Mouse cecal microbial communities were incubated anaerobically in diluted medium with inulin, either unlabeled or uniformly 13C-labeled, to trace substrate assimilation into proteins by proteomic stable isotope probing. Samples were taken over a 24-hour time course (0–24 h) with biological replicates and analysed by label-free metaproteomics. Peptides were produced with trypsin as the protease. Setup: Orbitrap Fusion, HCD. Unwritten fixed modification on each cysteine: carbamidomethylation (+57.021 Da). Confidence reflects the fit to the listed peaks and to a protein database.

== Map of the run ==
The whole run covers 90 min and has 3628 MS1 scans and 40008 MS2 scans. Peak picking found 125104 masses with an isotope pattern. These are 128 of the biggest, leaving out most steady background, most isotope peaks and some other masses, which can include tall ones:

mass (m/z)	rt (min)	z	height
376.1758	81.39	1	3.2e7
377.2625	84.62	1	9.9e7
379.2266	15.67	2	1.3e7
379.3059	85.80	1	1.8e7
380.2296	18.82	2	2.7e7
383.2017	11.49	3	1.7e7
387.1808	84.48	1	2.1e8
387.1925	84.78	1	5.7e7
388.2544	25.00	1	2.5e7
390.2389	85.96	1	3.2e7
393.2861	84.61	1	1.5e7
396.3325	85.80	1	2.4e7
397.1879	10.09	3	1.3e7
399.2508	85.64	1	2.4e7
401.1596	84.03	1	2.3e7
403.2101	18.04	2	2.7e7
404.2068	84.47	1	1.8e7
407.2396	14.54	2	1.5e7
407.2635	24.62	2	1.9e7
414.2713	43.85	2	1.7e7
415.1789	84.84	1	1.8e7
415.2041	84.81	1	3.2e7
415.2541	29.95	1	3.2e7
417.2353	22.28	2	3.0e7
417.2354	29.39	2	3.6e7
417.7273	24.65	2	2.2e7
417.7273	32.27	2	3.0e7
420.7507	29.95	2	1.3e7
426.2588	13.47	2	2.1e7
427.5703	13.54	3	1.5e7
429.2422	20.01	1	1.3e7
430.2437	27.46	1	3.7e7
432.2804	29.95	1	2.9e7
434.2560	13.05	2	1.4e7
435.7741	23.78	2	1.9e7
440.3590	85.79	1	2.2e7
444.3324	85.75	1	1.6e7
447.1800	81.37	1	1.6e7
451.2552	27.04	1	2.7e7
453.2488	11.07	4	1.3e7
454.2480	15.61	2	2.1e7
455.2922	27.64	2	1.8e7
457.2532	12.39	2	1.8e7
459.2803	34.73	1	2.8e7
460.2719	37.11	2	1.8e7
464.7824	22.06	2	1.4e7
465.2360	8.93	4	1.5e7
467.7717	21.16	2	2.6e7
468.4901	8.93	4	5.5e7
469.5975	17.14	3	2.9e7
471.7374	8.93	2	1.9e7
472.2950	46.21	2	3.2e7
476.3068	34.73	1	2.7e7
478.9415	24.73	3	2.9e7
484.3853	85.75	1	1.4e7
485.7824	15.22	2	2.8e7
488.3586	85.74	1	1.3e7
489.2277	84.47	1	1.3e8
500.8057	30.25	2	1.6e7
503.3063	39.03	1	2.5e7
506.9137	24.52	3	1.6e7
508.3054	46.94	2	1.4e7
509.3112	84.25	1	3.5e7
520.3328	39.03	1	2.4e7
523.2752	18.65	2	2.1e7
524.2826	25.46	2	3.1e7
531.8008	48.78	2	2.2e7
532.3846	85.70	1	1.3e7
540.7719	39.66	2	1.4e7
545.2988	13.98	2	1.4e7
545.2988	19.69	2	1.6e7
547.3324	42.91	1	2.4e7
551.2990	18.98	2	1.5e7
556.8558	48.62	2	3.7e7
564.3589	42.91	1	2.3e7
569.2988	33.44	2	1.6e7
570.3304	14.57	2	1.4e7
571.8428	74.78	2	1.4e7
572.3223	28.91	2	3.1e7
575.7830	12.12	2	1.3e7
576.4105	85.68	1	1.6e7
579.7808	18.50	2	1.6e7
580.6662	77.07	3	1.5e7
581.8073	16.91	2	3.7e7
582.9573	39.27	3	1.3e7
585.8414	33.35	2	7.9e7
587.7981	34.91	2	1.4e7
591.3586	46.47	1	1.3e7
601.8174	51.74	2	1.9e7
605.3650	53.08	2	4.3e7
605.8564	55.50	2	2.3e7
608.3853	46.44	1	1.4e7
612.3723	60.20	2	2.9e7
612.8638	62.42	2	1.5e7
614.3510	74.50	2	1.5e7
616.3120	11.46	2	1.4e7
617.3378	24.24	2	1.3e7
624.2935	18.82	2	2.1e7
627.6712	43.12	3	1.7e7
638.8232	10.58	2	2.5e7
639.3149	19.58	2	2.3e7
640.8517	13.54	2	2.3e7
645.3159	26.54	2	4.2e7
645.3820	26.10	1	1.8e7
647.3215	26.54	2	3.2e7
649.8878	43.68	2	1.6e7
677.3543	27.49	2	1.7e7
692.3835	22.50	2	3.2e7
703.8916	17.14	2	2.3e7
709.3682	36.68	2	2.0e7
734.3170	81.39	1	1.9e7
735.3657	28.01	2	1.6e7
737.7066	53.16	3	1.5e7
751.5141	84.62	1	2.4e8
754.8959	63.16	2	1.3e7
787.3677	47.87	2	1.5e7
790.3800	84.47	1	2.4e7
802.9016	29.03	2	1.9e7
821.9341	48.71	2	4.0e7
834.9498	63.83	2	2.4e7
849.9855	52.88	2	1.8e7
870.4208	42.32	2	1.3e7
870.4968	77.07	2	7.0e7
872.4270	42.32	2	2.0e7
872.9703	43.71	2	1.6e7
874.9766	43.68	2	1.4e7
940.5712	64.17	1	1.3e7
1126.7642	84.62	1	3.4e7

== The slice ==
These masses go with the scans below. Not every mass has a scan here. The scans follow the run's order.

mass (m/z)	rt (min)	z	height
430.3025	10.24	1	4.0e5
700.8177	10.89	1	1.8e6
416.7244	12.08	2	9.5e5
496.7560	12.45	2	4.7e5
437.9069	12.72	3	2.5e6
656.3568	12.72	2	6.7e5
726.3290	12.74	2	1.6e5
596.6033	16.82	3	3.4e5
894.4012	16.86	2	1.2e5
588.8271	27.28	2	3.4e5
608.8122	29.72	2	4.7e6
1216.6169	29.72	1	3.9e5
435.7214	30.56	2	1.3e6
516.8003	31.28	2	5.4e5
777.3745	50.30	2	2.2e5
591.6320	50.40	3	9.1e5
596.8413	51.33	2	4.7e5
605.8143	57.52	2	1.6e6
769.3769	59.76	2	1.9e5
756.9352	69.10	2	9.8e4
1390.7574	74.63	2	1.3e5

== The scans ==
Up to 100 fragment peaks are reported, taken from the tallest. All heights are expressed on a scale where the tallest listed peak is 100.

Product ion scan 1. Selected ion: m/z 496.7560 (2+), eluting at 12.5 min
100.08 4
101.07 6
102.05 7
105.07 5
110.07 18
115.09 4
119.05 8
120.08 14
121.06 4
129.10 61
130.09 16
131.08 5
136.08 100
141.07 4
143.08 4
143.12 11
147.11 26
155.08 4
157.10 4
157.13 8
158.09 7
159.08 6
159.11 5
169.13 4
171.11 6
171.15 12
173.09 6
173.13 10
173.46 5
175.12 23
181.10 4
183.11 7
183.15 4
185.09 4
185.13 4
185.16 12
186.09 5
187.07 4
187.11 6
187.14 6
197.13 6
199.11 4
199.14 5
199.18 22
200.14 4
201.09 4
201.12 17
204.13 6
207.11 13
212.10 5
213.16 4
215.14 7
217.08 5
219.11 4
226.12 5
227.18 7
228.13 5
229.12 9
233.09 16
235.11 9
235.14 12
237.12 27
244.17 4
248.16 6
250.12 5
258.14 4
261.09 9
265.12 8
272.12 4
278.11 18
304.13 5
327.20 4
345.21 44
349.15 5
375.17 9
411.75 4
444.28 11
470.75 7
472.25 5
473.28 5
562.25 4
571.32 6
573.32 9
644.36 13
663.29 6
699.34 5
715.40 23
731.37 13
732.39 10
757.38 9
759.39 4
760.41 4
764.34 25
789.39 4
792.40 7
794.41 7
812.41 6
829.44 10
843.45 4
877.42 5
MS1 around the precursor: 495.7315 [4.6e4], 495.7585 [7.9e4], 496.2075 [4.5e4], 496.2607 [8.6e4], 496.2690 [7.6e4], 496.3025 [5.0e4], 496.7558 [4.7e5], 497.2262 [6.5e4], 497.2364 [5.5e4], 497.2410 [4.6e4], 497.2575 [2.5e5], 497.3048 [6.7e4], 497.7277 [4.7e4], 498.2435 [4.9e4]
Candidate peptides:
1. YNAAEVPTK	very strong
Ions assigned: y1 = 147.11 | y2 = 248.16 | y3 = 345.21 | y4 = 444.28 | y5 = 573.32 | y6 = 644.36 | y7 = 715.40 | y8 = 829.44 | b2 = 278.11 | b3 = 349.15 | y1-H2O = 129.10 | y1-NH3 = 130.09 | y3-H2O = 327.20 | y8-NH3 = 812.41 | b2-NH3 = 261.09 | a2 = 250.12 | AAE internal = 272.12 | E immonium = 102.05 | Y immonium = 136.08

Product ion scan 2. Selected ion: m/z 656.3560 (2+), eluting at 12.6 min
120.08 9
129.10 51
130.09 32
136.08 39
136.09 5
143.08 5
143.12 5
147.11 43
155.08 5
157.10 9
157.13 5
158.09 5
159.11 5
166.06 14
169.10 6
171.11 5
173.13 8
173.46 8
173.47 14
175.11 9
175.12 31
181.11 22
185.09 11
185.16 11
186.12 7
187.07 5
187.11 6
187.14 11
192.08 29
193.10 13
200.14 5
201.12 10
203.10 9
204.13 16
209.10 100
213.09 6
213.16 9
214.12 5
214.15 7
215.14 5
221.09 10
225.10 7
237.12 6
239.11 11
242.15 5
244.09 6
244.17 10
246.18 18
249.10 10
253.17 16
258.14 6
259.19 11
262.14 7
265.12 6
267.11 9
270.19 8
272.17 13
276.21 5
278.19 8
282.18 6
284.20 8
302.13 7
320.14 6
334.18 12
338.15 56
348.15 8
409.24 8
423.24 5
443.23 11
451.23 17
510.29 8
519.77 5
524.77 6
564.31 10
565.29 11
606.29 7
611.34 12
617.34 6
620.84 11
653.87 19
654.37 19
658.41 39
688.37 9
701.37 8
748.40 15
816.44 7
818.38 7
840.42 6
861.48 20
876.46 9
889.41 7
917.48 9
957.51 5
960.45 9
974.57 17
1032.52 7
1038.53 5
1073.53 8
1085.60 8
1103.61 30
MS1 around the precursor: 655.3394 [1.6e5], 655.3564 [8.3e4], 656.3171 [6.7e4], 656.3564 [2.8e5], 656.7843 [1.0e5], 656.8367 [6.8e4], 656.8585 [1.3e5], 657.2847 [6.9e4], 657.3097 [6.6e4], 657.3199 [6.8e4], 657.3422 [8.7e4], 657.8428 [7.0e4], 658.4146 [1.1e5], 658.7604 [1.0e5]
Candidate peptides: not identified

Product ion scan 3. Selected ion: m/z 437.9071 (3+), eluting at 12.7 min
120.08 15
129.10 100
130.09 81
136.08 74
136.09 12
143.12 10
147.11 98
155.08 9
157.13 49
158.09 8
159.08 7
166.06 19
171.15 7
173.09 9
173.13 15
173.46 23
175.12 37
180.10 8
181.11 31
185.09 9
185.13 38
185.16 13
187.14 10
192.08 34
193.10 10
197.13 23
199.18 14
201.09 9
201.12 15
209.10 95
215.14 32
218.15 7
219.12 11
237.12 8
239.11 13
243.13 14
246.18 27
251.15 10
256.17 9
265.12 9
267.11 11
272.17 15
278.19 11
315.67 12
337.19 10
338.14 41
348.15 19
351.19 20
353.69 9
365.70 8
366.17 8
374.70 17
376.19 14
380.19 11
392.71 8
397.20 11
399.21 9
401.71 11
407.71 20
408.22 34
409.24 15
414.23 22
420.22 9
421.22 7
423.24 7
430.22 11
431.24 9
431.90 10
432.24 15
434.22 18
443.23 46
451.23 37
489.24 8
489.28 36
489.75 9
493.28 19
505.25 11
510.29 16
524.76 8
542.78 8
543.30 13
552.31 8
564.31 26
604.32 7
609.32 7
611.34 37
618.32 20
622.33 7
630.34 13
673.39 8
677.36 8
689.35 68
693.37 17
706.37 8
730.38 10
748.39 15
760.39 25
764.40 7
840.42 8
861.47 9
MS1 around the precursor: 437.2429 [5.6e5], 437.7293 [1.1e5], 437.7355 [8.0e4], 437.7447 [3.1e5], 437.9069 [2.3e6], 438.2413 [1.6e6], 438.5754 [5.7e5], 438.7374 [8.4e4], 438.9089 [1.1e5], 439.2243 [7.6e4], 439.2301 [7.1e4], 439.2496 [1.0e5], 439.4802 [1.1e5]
Candidate peptides: no reliable match

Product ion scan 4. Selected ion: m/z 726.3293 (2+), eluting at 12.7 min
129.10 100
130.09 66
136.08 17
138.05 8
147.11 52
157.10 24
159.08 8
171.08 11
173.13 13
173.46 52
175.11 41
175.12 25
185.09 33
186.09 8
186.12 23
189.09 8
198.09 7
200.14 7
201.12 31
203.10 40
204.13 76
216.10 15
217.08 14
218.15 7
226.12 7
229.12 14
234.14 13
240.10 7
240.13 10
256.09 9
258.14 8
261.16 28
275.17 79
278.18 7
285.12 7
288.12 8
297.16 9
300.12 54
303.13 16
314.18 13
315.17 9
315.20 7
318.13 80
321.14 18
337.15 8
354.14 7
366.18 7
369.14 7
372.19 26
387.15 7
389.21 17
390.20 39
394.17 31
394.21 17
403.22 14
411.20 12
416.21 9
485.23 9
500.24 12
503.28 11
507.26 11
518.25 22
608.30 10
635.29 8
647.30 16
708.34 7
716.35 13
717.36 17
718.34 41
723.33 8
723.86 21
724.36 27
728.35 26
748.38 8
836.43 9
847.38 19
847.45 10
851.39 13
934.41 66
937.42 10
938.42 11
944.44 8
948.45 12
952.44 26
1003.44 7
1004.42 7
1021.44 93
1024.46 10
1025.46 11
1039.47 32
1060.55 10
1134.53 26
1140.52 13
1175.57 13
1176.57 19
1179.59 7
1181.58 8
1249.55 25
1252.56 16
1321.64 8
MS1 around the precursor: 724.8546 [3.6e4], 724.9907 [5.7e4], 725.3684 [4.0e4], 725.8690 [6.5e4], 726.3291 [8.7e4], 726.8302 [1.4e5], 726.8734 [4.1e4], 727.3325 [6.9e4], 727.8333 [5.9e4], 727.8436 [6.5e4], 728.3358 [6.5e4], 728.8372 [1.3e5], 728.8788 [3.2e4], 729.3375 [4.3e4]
Candidate peptides:
1. TTDLSSEAEEQNK	very strong
Ions assigned: y1 = 147.11 | y2 = 261.16 | y3 = 389.21 | y5 = 647.30 | y6 = 718.34 | y7 = 847.38 | y9 = 1021.44 | y10 = 1134.53 | y11 = 1249.55 | b2 = 203.10 | b3 = 318.13 | y1-H2O = 129.10 | y1-NH3 = 130.09 | y3-NH3 = 372.19 | y4-H2O = 500.24 | y9-H2O = 1003.44 | y9-NH3 = 1004.42 | b2-H2O = 185.09 | b3-H2O = 300.12 | a2 = 175.11 | SEA internal = 288.12 | EEQ-H2O internal = 369.14 | EEQ internal = 387.15

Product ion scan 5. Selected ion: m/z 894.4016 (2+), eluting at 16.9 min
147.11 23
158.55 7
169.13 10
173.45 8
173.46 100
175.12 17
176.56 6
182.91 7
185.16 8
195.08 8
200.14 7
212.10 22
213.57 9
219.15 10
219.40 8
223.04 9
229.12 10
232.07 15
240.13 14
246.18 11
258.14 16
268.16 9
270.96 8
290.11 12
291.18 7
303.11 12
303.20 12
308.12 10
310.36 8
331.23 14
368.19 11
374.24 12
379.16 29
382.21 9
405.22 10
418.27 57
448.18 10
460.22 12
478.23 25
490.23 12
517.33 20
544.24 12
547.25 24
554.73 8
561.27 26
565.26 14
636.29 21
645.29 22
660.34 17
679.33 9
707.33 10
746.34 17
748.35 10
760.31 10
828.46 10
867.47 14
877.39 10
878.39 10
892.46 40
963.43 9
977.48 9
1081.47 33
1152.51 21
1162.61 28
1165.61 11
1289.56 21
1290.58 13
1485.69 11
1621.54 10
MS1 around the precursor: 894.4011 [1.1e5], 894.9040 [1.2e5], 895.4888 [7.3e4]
Candidate peptides:
1. ACAPVHAGFMGGGGNQEK	strong
Ions assigned: y1 = 147.11 | y8 = 746.34 | y9 = 877.39 | y11 = 1081.47 | y12 = 1152.51 | y13 = 1289.56 | y13(2+) = 645.29 | y15 = 1485.69 | b2 = 232.07 | b3 = 303.11 | b6 = 636.29 | b7 = 707.33 | y2-H2O = 258.14 | a7 = 679.33 | APV internal = 268.16 | APVH internal = 405.22 | y9 13C = 878.39

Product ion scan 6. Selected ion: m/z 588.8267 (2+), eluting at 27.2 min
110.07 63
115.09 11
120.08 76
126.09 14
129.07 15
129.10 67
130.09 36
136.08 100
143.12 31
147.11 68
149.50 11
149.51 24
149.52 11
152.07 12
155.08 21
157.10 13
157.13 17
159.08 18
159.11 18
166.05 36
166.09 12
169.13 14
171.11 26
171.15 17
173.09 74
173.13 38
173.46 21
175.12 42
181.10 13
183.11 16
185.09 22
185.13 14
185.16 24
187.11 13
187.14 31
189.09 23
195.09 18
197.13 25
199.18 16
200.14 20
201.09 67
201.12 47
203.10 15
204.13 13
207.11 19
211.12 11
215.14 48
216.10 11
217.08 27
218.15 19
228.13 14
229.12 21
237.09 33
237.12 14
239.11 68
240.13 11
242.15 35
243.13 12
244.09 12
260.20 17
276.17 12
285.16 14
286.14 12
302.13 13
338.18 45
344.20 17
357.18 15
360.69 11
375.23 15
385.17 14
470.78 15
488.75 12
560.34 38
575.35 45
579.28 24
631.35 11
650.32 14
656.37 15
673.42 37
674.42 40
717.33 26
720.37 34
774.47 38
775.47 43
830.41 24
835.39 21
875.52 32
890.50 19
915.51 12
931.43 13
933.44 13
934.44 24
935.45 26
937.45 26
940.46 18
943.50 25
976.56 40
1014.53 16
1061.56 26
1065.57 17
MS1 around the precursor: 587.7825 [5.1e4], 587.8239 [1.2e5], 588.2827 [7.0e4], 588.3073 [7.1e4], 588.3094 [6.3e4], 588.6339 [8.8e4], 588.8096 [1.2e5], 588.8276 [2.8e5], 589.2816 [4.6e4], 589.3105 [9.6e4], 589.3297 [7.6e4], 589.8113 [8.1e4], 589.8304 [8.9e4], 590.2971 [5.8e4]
Candidate peptides:
1. IGNDTVSIVTR with an M+2 precursor	strong
Ions assigned: y1 = 175.12 | y2 = 276.17 | y3 = 375.23 | y5 = 575.35 | y6 = 674.42 | y7 = 775.47 | y8 = 890.50 | y10 = 1061.56 | b2 = 171.11 | b3 = 285.16 | a2 = 143.12

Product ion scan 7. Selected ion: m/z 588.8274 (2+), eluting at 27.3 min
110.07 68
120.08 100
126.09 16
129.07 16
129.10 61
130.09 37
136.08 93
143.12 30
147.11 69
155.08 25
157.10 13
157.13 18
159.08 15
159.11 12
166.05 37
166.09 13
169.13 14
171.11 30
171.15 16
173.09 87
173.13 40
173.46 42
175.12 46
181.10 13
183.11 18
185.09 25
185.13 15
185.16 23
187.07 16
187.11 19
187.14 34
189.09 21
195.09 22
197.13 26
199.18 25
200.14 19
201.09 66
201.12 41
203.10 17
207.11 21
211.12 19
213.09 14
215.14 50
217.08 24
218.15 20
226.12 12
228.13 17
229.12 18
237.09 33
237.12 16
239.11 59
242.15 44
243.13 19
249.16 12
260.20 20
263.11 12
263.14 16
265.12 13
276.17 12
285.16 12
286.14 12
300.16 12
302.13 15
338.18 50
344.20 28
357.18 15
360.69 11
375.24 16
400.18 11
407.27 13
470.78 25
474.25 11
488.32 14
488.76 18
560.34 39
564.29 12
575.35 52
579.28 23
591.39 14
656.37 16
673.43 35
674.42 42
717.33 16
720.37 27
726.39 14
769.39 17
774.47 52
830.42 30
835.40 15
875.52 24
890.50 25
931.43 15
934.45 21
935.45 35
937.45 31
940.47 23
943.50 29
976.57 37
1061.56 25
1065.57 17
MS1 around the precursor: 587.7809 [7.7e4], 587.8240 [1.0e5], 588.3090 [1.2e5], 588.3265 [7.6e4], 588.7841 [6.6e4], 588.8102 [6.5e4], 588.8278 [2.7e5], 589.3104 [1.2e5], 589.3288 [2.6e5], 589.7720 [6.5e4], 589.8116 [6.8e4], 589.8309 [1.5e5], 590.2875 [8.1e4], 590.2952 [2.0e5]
Candidate peptides:
1. IGNDTVSIVTR with an M+2 precursor	strong
Ions assigned: y1 = 175.12 | y2 = 276.17 | y3 = 375.24 | y4 = 488.32 | y5 = 575.35 | y6 = 674.42 | y8 = 890.50 | y10 = 1061.56 | b2 = 171.11 | b3 = 285.16 | b4 = 400.18 | a2 = 143.12

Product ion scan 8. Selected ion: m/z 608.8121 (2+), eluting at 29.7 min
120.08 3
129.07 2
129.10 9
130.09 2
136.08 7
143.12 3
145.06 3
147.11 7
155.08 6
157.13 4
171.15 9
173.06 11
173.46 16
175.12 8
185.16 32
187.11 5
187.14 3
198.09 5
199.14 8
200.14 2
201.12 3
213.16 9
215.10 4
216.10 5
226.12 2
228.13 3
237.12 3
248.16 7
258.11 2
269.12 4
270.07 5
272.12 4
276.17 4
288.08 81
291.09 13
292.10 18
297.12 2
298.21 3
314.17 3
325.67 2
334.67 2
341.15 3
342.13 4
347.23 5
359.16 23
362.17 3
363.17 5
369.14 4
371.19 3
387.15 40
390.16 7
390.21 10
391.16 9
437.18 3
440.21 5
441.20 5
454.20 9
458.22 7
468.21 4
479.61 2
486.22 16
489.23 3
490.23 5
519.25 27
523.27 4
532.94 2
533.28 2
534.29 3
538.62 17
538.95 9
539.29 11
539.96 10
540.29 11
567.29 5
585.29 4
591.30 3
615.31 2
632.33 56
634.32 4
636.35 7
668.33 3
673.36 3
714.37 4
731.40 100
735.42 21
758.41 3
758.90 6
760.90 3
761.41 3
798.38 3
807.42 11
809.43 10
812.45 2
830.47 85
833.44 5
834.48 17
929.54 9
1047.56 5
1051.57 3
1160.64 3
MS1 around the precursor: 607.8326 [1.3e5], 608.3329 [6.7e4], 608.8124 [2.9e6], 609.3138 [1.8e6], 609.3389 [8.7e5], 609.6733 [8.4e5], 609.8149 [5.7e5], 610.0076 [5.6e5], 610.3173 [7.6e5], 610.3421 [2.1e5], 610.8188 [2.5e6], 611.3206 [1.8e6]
Candidate peptides:
1. DGDVVVLENTR	very strong
Ions assigned: y1 = 175.12 | y2 = 276.17 | y3 = 390.21 | y4 = 519.25 | y5 = 632.33 | y6 = 731.40 | y7 = 830.47 | y8 = 929.54 | b2 = 173.06 | b3 = 288.08 | b4 = 387.15 | b5 = 486.22 | b6 = 585.29 | y5-NH3 = 615.31 | y6-NH3 = 714.37 | y7-H2O = 812.45 | b3-H2O = 270.07 | b4-H2O = 369.14 | b5-H2O = 468.21 | a2 = 145.06 | a4 = 359.16 | a5 = 458.22 | VV-CO internal = 171.15 | DV-CO internal = 187.11 | NT-H2O internal = 198.09 | VV internal = 199.14 | DV internal = 215.10 | NT internal = 216.10 | GDV internal = 272.12 | VVV internal = 298.21 | DVV internal = 314.17 | GDVV internal = 371.19
Apparently also in the isolation window: LVPGNGQITINKEDVTK [z=3] - y1 = 147.11 | b2 = 213.16 | y2 = 248.16 | y3 = 347.23 | y5 = 591.30 | y7 = 833.44 | y9 = 1047.56 | y10 = 1160.64

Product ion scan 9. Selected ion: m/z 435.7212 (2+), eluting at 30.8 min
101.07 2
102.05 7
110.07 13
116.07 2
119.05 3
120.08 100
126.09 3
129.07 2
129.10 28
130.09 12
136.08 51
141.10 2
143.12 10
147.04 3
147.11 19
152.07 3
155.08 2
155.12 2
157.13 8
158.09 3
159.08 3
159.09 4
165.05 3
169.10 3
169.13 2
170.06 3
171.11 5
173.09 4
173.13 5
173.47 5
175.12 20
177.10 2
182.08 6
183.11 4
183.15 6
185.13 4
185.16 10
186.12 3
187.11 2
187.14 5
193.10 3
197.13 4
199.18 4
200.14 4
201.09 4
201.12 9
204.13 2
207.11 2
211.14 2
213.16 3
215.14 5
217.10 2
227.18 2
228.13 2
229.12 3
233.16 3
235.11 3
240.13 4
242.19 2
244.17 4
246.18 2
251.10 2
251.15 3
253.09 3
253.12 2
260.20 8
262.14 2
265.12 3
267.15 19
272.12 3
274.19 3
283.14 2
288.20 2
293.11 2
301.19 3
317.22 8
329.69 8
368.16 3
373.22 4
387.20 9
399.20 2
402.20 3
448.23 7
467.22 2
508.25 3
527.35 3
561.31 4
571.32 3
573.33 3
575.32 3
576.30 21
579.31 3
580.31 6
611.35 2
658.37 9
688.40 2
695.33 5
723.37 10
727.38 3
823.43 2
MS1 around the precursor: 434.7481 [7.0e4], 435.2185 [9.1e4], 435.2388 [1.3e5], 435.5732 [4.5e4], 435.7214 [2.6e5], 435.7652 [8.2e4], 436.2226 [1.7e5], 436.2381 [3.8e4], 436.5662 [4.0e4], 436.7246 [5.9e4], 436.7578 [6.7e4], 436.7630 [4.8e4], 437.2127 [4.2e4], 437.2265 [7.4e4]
Candidate peptides:
1. FFGSDGLK	strong
Ions assigned: y1 = 147.11 | y2 = 260.20 | y3 = 317.22 | y6 = 576.30 | y7 = 723.37 | y1-H2O = 129.10 | y1-NH3 = 130.09 | y2-H2O = 242.19 | a2 = 267.15 | F immonium = 120.08
Apparently also in the isolation window: VAEALKDIYER [z=3] - b2 = 171.11 | y1 = 175.12 | y3 = 467.22 | y4 = 580.31 | y5 = 695.33 | y6 = 823.43

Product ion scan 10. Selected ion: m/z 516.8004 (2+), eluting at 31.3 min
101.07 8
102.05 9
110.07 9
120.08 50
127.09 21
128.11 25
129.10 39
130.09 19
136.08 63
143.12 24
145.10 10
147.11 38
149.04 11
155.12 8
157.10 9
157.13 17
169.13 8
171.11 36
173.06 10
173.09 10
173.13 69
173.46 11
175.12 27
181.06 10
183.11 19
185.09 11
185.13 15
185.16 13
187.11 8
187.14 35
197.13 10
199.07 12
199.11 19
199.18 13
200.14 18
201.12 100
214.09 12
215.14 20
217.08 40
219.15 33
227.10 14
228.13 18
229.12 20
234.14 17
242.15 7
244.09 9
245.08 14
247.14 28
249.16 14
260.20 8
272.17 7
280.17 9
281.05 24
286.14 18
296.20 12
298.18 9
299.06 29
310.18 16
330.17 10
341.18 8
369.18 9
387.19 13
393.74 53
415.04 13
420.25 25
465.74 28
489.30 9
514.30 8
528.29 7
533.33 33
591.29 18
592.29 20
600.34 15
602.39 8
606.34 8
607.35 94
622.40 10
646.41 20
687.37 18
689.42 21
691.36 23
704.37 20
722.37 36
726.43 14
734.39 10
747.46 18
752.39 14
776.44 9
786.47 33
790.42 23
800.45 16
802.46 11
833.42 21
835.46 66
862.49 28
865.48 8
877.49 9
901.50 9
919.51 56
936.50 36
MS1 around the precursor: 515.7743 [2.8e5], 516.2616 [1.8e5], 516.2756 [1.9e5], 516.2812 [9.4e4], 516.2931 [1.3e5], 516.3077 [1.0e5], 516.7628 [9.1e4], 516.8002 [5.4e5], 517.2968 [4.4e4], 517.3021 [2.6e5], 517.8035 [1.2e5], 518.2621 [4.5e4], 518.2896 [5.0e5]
Candidate peptides:
1. GDTIILSVSK	weak
2. GDITILSVSK	very weak
Two adjacent residues could be the other way round.
Ions assigned, assuming the first: y1 = 147.11 | y2 = 234.14 | y4 = 420.25 | y5 = 533.33 | y6 = 646.41 | b2 = 173.06 | b4 = 387.19 | y1-H2O = 129.10 | y1-NH3 = 130.09 | b4-H2O = 369.18

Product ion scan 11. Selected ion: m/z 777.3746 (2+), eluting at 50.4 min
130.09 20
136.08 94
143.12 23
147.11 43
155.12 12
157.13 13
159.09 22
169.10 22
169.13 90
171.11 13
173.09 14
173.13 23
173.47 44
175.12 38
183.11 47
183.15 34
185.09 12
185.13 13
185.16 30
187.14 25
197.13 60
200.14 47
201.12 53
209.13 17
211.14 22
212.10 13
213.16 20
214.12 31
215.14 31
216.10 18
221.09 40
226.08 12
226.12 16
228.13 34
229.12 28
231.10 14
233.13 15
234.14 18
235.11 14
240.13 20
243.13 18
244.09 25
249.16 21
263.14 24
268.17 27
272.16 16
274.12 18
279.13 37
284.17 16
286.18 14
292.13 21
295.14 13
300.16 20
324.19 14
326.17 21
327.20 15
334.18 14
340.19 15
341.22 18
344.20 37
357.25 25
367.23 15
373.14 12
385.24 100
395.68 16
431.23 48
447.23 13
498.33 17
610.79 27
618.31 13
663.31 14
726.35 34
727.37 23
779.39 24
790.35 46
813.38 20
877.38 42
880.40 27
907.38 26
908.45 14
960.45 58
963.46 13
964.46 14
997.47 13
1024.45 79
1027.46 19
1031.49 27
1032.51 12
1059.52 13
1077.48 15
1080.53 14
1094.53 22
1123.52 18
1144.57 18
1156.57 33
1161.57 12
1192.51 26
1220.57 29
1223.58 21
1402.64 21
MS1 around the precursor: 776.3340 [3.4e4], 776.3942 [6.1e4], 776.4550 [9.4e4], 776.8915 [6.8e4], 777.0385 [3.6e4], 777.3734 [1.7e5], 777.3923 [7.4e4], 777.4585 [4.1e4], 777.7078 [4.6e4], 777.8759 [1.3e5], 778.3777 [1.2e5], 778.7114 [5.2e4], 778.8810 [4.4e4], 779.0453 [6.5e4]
Candidate peptides:
1. YGLPVFSPM[Oxidation]DAQGR	very strong
Ions assigned: y1 = 175.12 | y7 = 790.35 | y7(2+) = 395.68 | y8 = 877.38 | y9 = 1024.45 | y11 = 1220.57 | y11(2+) = 610.79 | b2 = 221.09 | b3 = 334.18 | b4 = 431.23 | b10 = 1123.52 | y7-CH4SO = 726.35 | y8-CH4SO = 813.38 | y9-CH4SO = 960.45 | y10-CH4SO = 1059.52 | y11-CH4SO = 1156.57 | Y immonium = 136.08

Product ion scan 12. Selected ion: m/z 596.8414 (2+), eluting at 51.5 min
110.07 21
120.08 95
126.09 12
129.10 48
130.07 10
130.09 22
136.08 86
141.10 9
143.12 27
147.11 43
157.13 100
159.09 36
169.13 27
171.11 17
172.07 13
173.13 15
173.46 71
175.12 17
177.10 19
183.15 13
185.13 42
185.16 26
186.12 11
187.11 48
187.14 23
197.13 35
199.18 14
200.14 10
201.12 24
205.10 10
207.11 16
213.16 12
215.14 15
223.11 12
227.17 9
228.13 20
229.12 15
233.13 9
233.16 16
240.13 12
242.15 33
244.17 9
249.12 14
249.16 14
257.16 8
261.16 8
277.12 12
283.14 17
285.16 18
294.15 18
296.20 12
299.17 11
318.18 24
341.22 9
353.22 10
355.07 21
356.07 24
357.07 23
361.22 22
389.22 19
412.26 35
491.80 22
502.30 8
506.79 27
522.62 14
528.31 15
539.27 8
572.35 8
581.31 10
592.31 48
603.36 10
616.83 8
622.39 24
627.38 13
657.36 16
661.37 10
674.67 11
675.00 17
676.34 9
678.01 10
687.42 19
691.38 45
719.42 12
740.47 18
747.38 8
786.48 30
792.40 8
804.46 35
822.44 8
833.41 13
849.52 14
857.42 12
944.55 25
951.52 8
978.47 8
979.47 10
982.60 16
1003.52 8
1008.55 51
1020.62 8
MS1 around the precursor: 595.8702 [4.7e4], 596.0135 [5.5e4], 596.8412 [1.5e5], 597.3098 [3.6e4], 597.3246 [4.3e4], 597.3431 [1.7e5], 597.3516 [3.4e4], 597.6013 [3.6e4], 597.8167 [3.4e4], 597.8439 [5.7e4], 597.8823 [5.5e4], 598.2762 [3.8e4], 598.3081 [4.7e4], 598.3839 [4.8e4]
Candidate peptides:
1. AIGFLVGQIM[Oxidation]K	very strong
Ions assigned: y1 = 147.11 | y2 = 294.15 | y5 = 592.31 | y6 = 691.38 | y7 = 804.46 | y8 = 951.52 | y9 = 1008.55 | b2 = 185.13 | b3 = 242.15 | b4 = 389.22 | b5 = 502.30 | y1-H2O = 129.10 | y1-NH3 = 130.09 | y2-NH3 = 277.12 | y5-CH4SO = 528.31 | y6-CH4SO = 627.38 | y7-CH4SO = 740.47 | y9-CH4SO = 944.55 | a2 = 157.13 | a4 = 361.22 | VGQ internal = 285.16 | GQI internal = 299.17 | IGF internal = 318.18 | F immonium = 120.08

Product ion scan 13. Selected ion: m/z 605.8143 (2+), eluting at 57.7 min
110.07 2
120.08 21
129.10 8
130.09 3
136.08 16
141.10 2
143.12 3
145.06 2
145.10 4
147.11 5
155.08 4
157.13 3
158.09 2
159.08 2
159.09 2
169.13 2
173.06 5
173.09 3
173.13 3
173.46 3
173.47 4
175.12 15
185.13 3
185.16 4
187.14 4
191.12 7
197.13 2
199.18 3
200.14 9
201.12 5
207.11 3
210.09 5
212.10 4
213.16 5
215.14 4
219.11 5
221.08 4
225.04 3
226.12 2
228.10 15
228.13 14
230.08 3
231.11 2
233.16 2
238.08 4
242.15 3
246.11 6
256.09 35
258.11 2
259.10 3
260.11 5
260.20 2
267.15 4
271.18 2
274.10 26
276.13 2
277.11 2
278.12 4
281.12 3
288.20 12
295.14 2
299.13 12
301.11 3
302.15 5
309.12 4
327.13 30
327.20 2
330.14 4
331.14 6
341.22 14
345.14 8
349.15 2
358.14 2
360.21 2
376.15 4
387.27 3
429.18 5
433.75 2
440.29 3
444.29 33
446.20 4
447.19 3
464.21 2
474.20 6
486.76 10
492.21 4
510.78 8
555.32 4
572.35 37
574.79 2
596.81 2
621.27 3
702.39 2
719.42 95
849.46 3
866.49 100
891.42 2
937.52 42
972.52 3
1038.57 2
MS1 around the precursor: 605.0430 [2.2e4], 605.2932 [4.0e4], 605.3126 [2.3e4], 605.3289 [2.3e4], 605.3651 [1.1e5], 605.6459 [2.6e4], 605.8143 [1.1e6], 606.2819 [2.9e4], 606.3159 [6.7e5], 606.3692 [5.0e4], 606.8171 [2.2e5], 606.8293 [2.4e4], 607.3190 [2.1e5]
Candidate peptides:
1. DGTAFFQGVIR	very strong
Ions assigned: y1 = 175.12 | y2 = 288.20 | y3 = 387.27 | y4 = 444.29 | y5 = 572.35 | y6 = 719.42 | y6(2+) = 360.21 | y7 = 866.49 | y7(2+) = 433.75 | y8 = 937.52 | y9 = 1038.57 | b2 = 173.06 | b3 = 274.10 | b4 = 345.14 | b5 = 492.21 | y1-NH3 = 158.09 | y2-NH3 = 271.18 | y5-NH3 = 555.32 | y6-NH3 = 702.39 | y7-NH3 = 849.46 | y9-H2O(2+) = 510.78 | b3-H2O = 256.09 | b4-H2O = 327.13 | b5-H2O = 474.20 | b6-H2O = 621.27 | a2 = 145.06 | a3 = 246.11 | a5 = 464.21 | parent-H2O(2+) = 596.81 | TA-CO internal = 145.10 | TA-H2O internal = 155.08 | GT internal = 159.08 | TA internal = 173.09 | VI-CO internal = 185.16 | AF-CO internal = 191.12 | VI internal = 213.16 | AF internal = 219.11 | FF-CO internal = 267.15 | FQ internal = 276.13 | FF internal = 295.14 | F immonium = 120.08

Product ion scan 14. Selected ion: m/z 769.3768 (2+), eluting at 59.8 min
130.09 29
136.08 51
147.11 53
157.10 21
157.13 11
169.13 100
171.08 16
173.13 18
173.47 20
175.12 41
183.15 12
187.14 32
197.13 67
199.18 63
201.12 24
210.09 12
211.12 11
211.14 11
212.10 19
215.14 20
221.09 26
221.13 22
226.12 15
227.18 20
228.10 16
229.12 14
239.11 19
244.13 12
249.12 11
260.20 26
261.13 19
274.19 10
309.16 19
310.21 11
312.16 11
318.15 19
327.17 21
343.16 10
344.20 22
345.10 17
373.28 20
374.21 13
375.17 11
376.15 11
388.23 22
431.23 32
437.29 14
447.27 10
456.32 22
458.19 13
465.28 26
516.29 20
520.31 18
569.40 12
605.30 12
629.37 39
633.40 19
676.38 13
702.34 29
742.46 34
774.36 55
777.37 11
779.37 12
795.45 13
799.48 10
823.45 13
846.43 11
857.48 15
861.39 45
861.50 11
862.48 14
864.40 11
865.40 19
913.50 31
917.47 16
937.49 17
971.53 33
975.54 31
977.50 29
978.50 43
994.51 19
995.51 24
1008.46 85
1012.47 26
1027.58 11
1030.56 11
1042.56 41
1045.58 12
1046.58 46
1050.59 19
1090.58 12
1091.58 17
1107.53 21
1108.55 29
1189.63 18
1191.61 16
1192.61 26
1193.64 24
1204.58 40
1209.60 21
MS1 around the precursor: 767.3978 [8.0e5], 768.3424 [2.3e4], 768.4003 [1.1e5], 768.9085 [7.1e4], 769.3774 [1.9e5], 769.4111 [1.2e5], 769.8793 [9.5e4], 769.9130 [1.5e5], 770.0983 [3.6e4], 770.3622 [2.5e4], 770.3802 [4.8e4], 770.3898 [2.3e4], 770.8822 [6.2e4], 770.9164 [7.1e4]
Relative to scan 11, this peptide measures about 16.00 Da lighter. Shared peaks include that scan's b2, b4 and y1. Shifted by that mass: scan 11's b10 to 1107.53, y7 to 774.36, y8 to 861.39, y9 to 1008.46, y11 to 1204.58.
Candidate peptides:
1. YGLPVFSPMDAQGR	very strong
Ions assigned: y1 = 175.12 | y7 = 774.36 | y8 = 861.39 | y9 = 1008.46 | y11 = 1204.58 | b2 = 221.09 | b4 = 431.23 | b10 = 1107.53 | Y immonium = 136.08

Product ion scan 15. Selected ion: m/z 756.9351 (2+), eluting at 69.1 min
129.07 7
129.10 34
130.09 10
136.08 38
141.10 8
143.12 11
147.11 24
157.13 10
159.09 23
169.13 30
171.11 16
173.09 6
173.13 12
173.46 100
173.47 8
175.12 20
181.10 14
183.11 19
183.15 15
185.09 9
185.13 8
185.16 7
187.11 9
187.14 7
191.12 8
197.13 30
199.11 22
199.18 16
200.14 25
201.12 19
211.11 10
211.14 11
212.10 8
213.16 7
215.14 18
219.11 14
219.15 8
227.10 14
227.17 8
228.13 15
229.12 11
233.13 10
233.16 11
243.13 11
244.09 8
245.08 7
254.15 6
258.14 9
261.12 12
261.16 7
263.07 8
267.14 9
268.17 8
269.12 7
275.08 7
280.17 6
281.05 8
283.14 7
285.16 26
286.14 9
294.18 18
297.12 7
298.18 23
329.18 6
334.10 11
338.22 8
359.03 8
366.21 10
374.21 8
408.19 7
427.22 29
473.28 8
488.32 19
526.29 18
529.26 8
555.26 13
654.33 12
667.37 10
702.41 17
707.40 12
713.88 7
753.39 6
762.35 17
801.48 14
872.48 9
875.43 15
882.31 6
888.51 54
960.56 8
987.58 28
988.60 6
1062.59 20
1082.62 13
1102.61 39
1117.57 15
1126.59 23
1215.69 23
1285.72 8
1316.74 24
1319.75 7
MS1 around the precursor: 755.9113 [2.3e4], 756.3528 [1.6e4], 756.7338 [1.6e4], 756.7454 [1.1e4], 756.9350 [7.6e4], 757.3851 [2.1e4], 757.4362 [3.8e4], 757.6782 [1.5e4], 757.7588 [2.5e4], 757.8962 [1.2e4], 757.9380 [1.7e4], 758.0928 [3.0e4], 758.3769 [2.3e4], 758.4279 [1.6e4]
Candidate peptides:
1. VPTLDVSVVDLTVR	very strong
Ions assigned: y1 = 175.12 | y4 = 488.32 | y6 = 702.41 | y7 = 801.48 | y8 = 888.51 | y9 = 987.58 | y10 = 1102.61 | y11 = 1215.69 | y12 = 1316.74 | y13(2+) = 707.40 | b2 = 197.13 | b3 = 298.18 | b5 = 526.29 | b3-H2O = 280.17 | a2 = 169.13 | PTLD internal = 427.22

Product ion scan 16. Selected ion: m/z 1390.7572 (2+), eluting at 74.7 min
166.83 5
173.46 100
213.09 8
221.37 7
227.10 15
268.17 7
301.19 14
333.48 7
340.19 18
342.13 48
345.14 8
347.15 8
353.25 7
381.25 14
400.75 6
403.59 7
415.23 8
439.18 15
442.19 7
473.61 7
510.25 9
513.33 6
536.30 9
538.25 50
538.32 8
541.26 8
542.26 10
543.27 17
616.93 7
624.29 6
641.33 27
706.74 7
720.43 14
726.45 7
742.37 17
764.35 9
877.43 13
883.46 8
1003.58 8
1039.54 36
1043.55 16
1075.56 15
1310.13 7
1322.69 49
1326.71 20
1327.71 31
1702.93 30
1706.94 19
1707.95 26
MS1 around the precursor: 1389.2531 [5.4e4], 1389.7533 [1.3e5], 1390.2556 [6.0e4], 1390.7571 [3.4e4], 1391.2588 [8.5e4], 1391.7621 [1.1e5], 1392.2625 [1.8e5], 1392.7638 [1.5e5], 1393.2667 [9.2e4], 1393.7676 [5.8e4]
Candidate peptides:
1. VVPDEPVPEIPGLIPSVPTVTPENPGK with an M+3 precursor	strong
Ions assigned: y3 = 301.19 | y4 = 415.23 | y6 = 641.33 | y7 = 742.37 | y10 = 1039.54 | y13 = 1322.69 | y17 = 1702.93 | b10 = 1075.56 | y6-NH3 = 624.29 | IPG internal = 268.17 | PEI internal = 340.19 | PDE internal = 342.13 | IPGL internal = 381.25 | PDEP internal = 439.18 | TPEN internal = 442.19 | PVPEI internal = 536.30 | PDEPV internal = 538.25

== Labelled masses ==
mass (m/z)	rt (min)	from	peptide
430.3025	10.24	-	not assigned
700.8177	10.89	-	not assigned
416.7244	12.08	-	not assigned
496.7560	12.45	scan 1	YNAAEVPTK
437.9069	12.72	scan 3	not assigned
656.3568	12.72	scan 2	not assigned
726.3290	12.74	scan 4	TTDLSSEAEEQNK
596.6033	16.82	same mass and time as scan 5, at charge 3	ACAPVHAGFMGGGGNQEK
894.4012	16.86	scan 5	ACAPVHAGFMGGGGNQEK
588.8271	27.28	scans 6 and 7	IGNDTVSIVTR with an M+2 precursor
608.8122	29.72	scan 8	DGDVVVLENTR
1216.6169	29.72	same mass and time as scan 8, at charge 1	DGDVVVLENTR
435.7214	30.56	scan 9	FFGSDGLK
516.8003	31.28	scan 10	GDTIILSVSK (uncertain)
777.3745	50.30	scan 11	YGLPVFSPM[Oxidation]DAQGR
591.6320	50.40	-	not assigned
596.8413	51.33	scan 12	AIGFLVGQIM[Oxidation]K
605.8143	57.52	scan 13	DGTAFFQGVIR
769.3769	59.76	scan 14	YGLPVFSPMDAQGR
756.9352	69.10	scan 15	VPTLDVSVVDLTVR
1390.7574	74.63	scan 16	VVPDEPVPEIPGLIPSVPTVTPENPGK with an M+3 precursor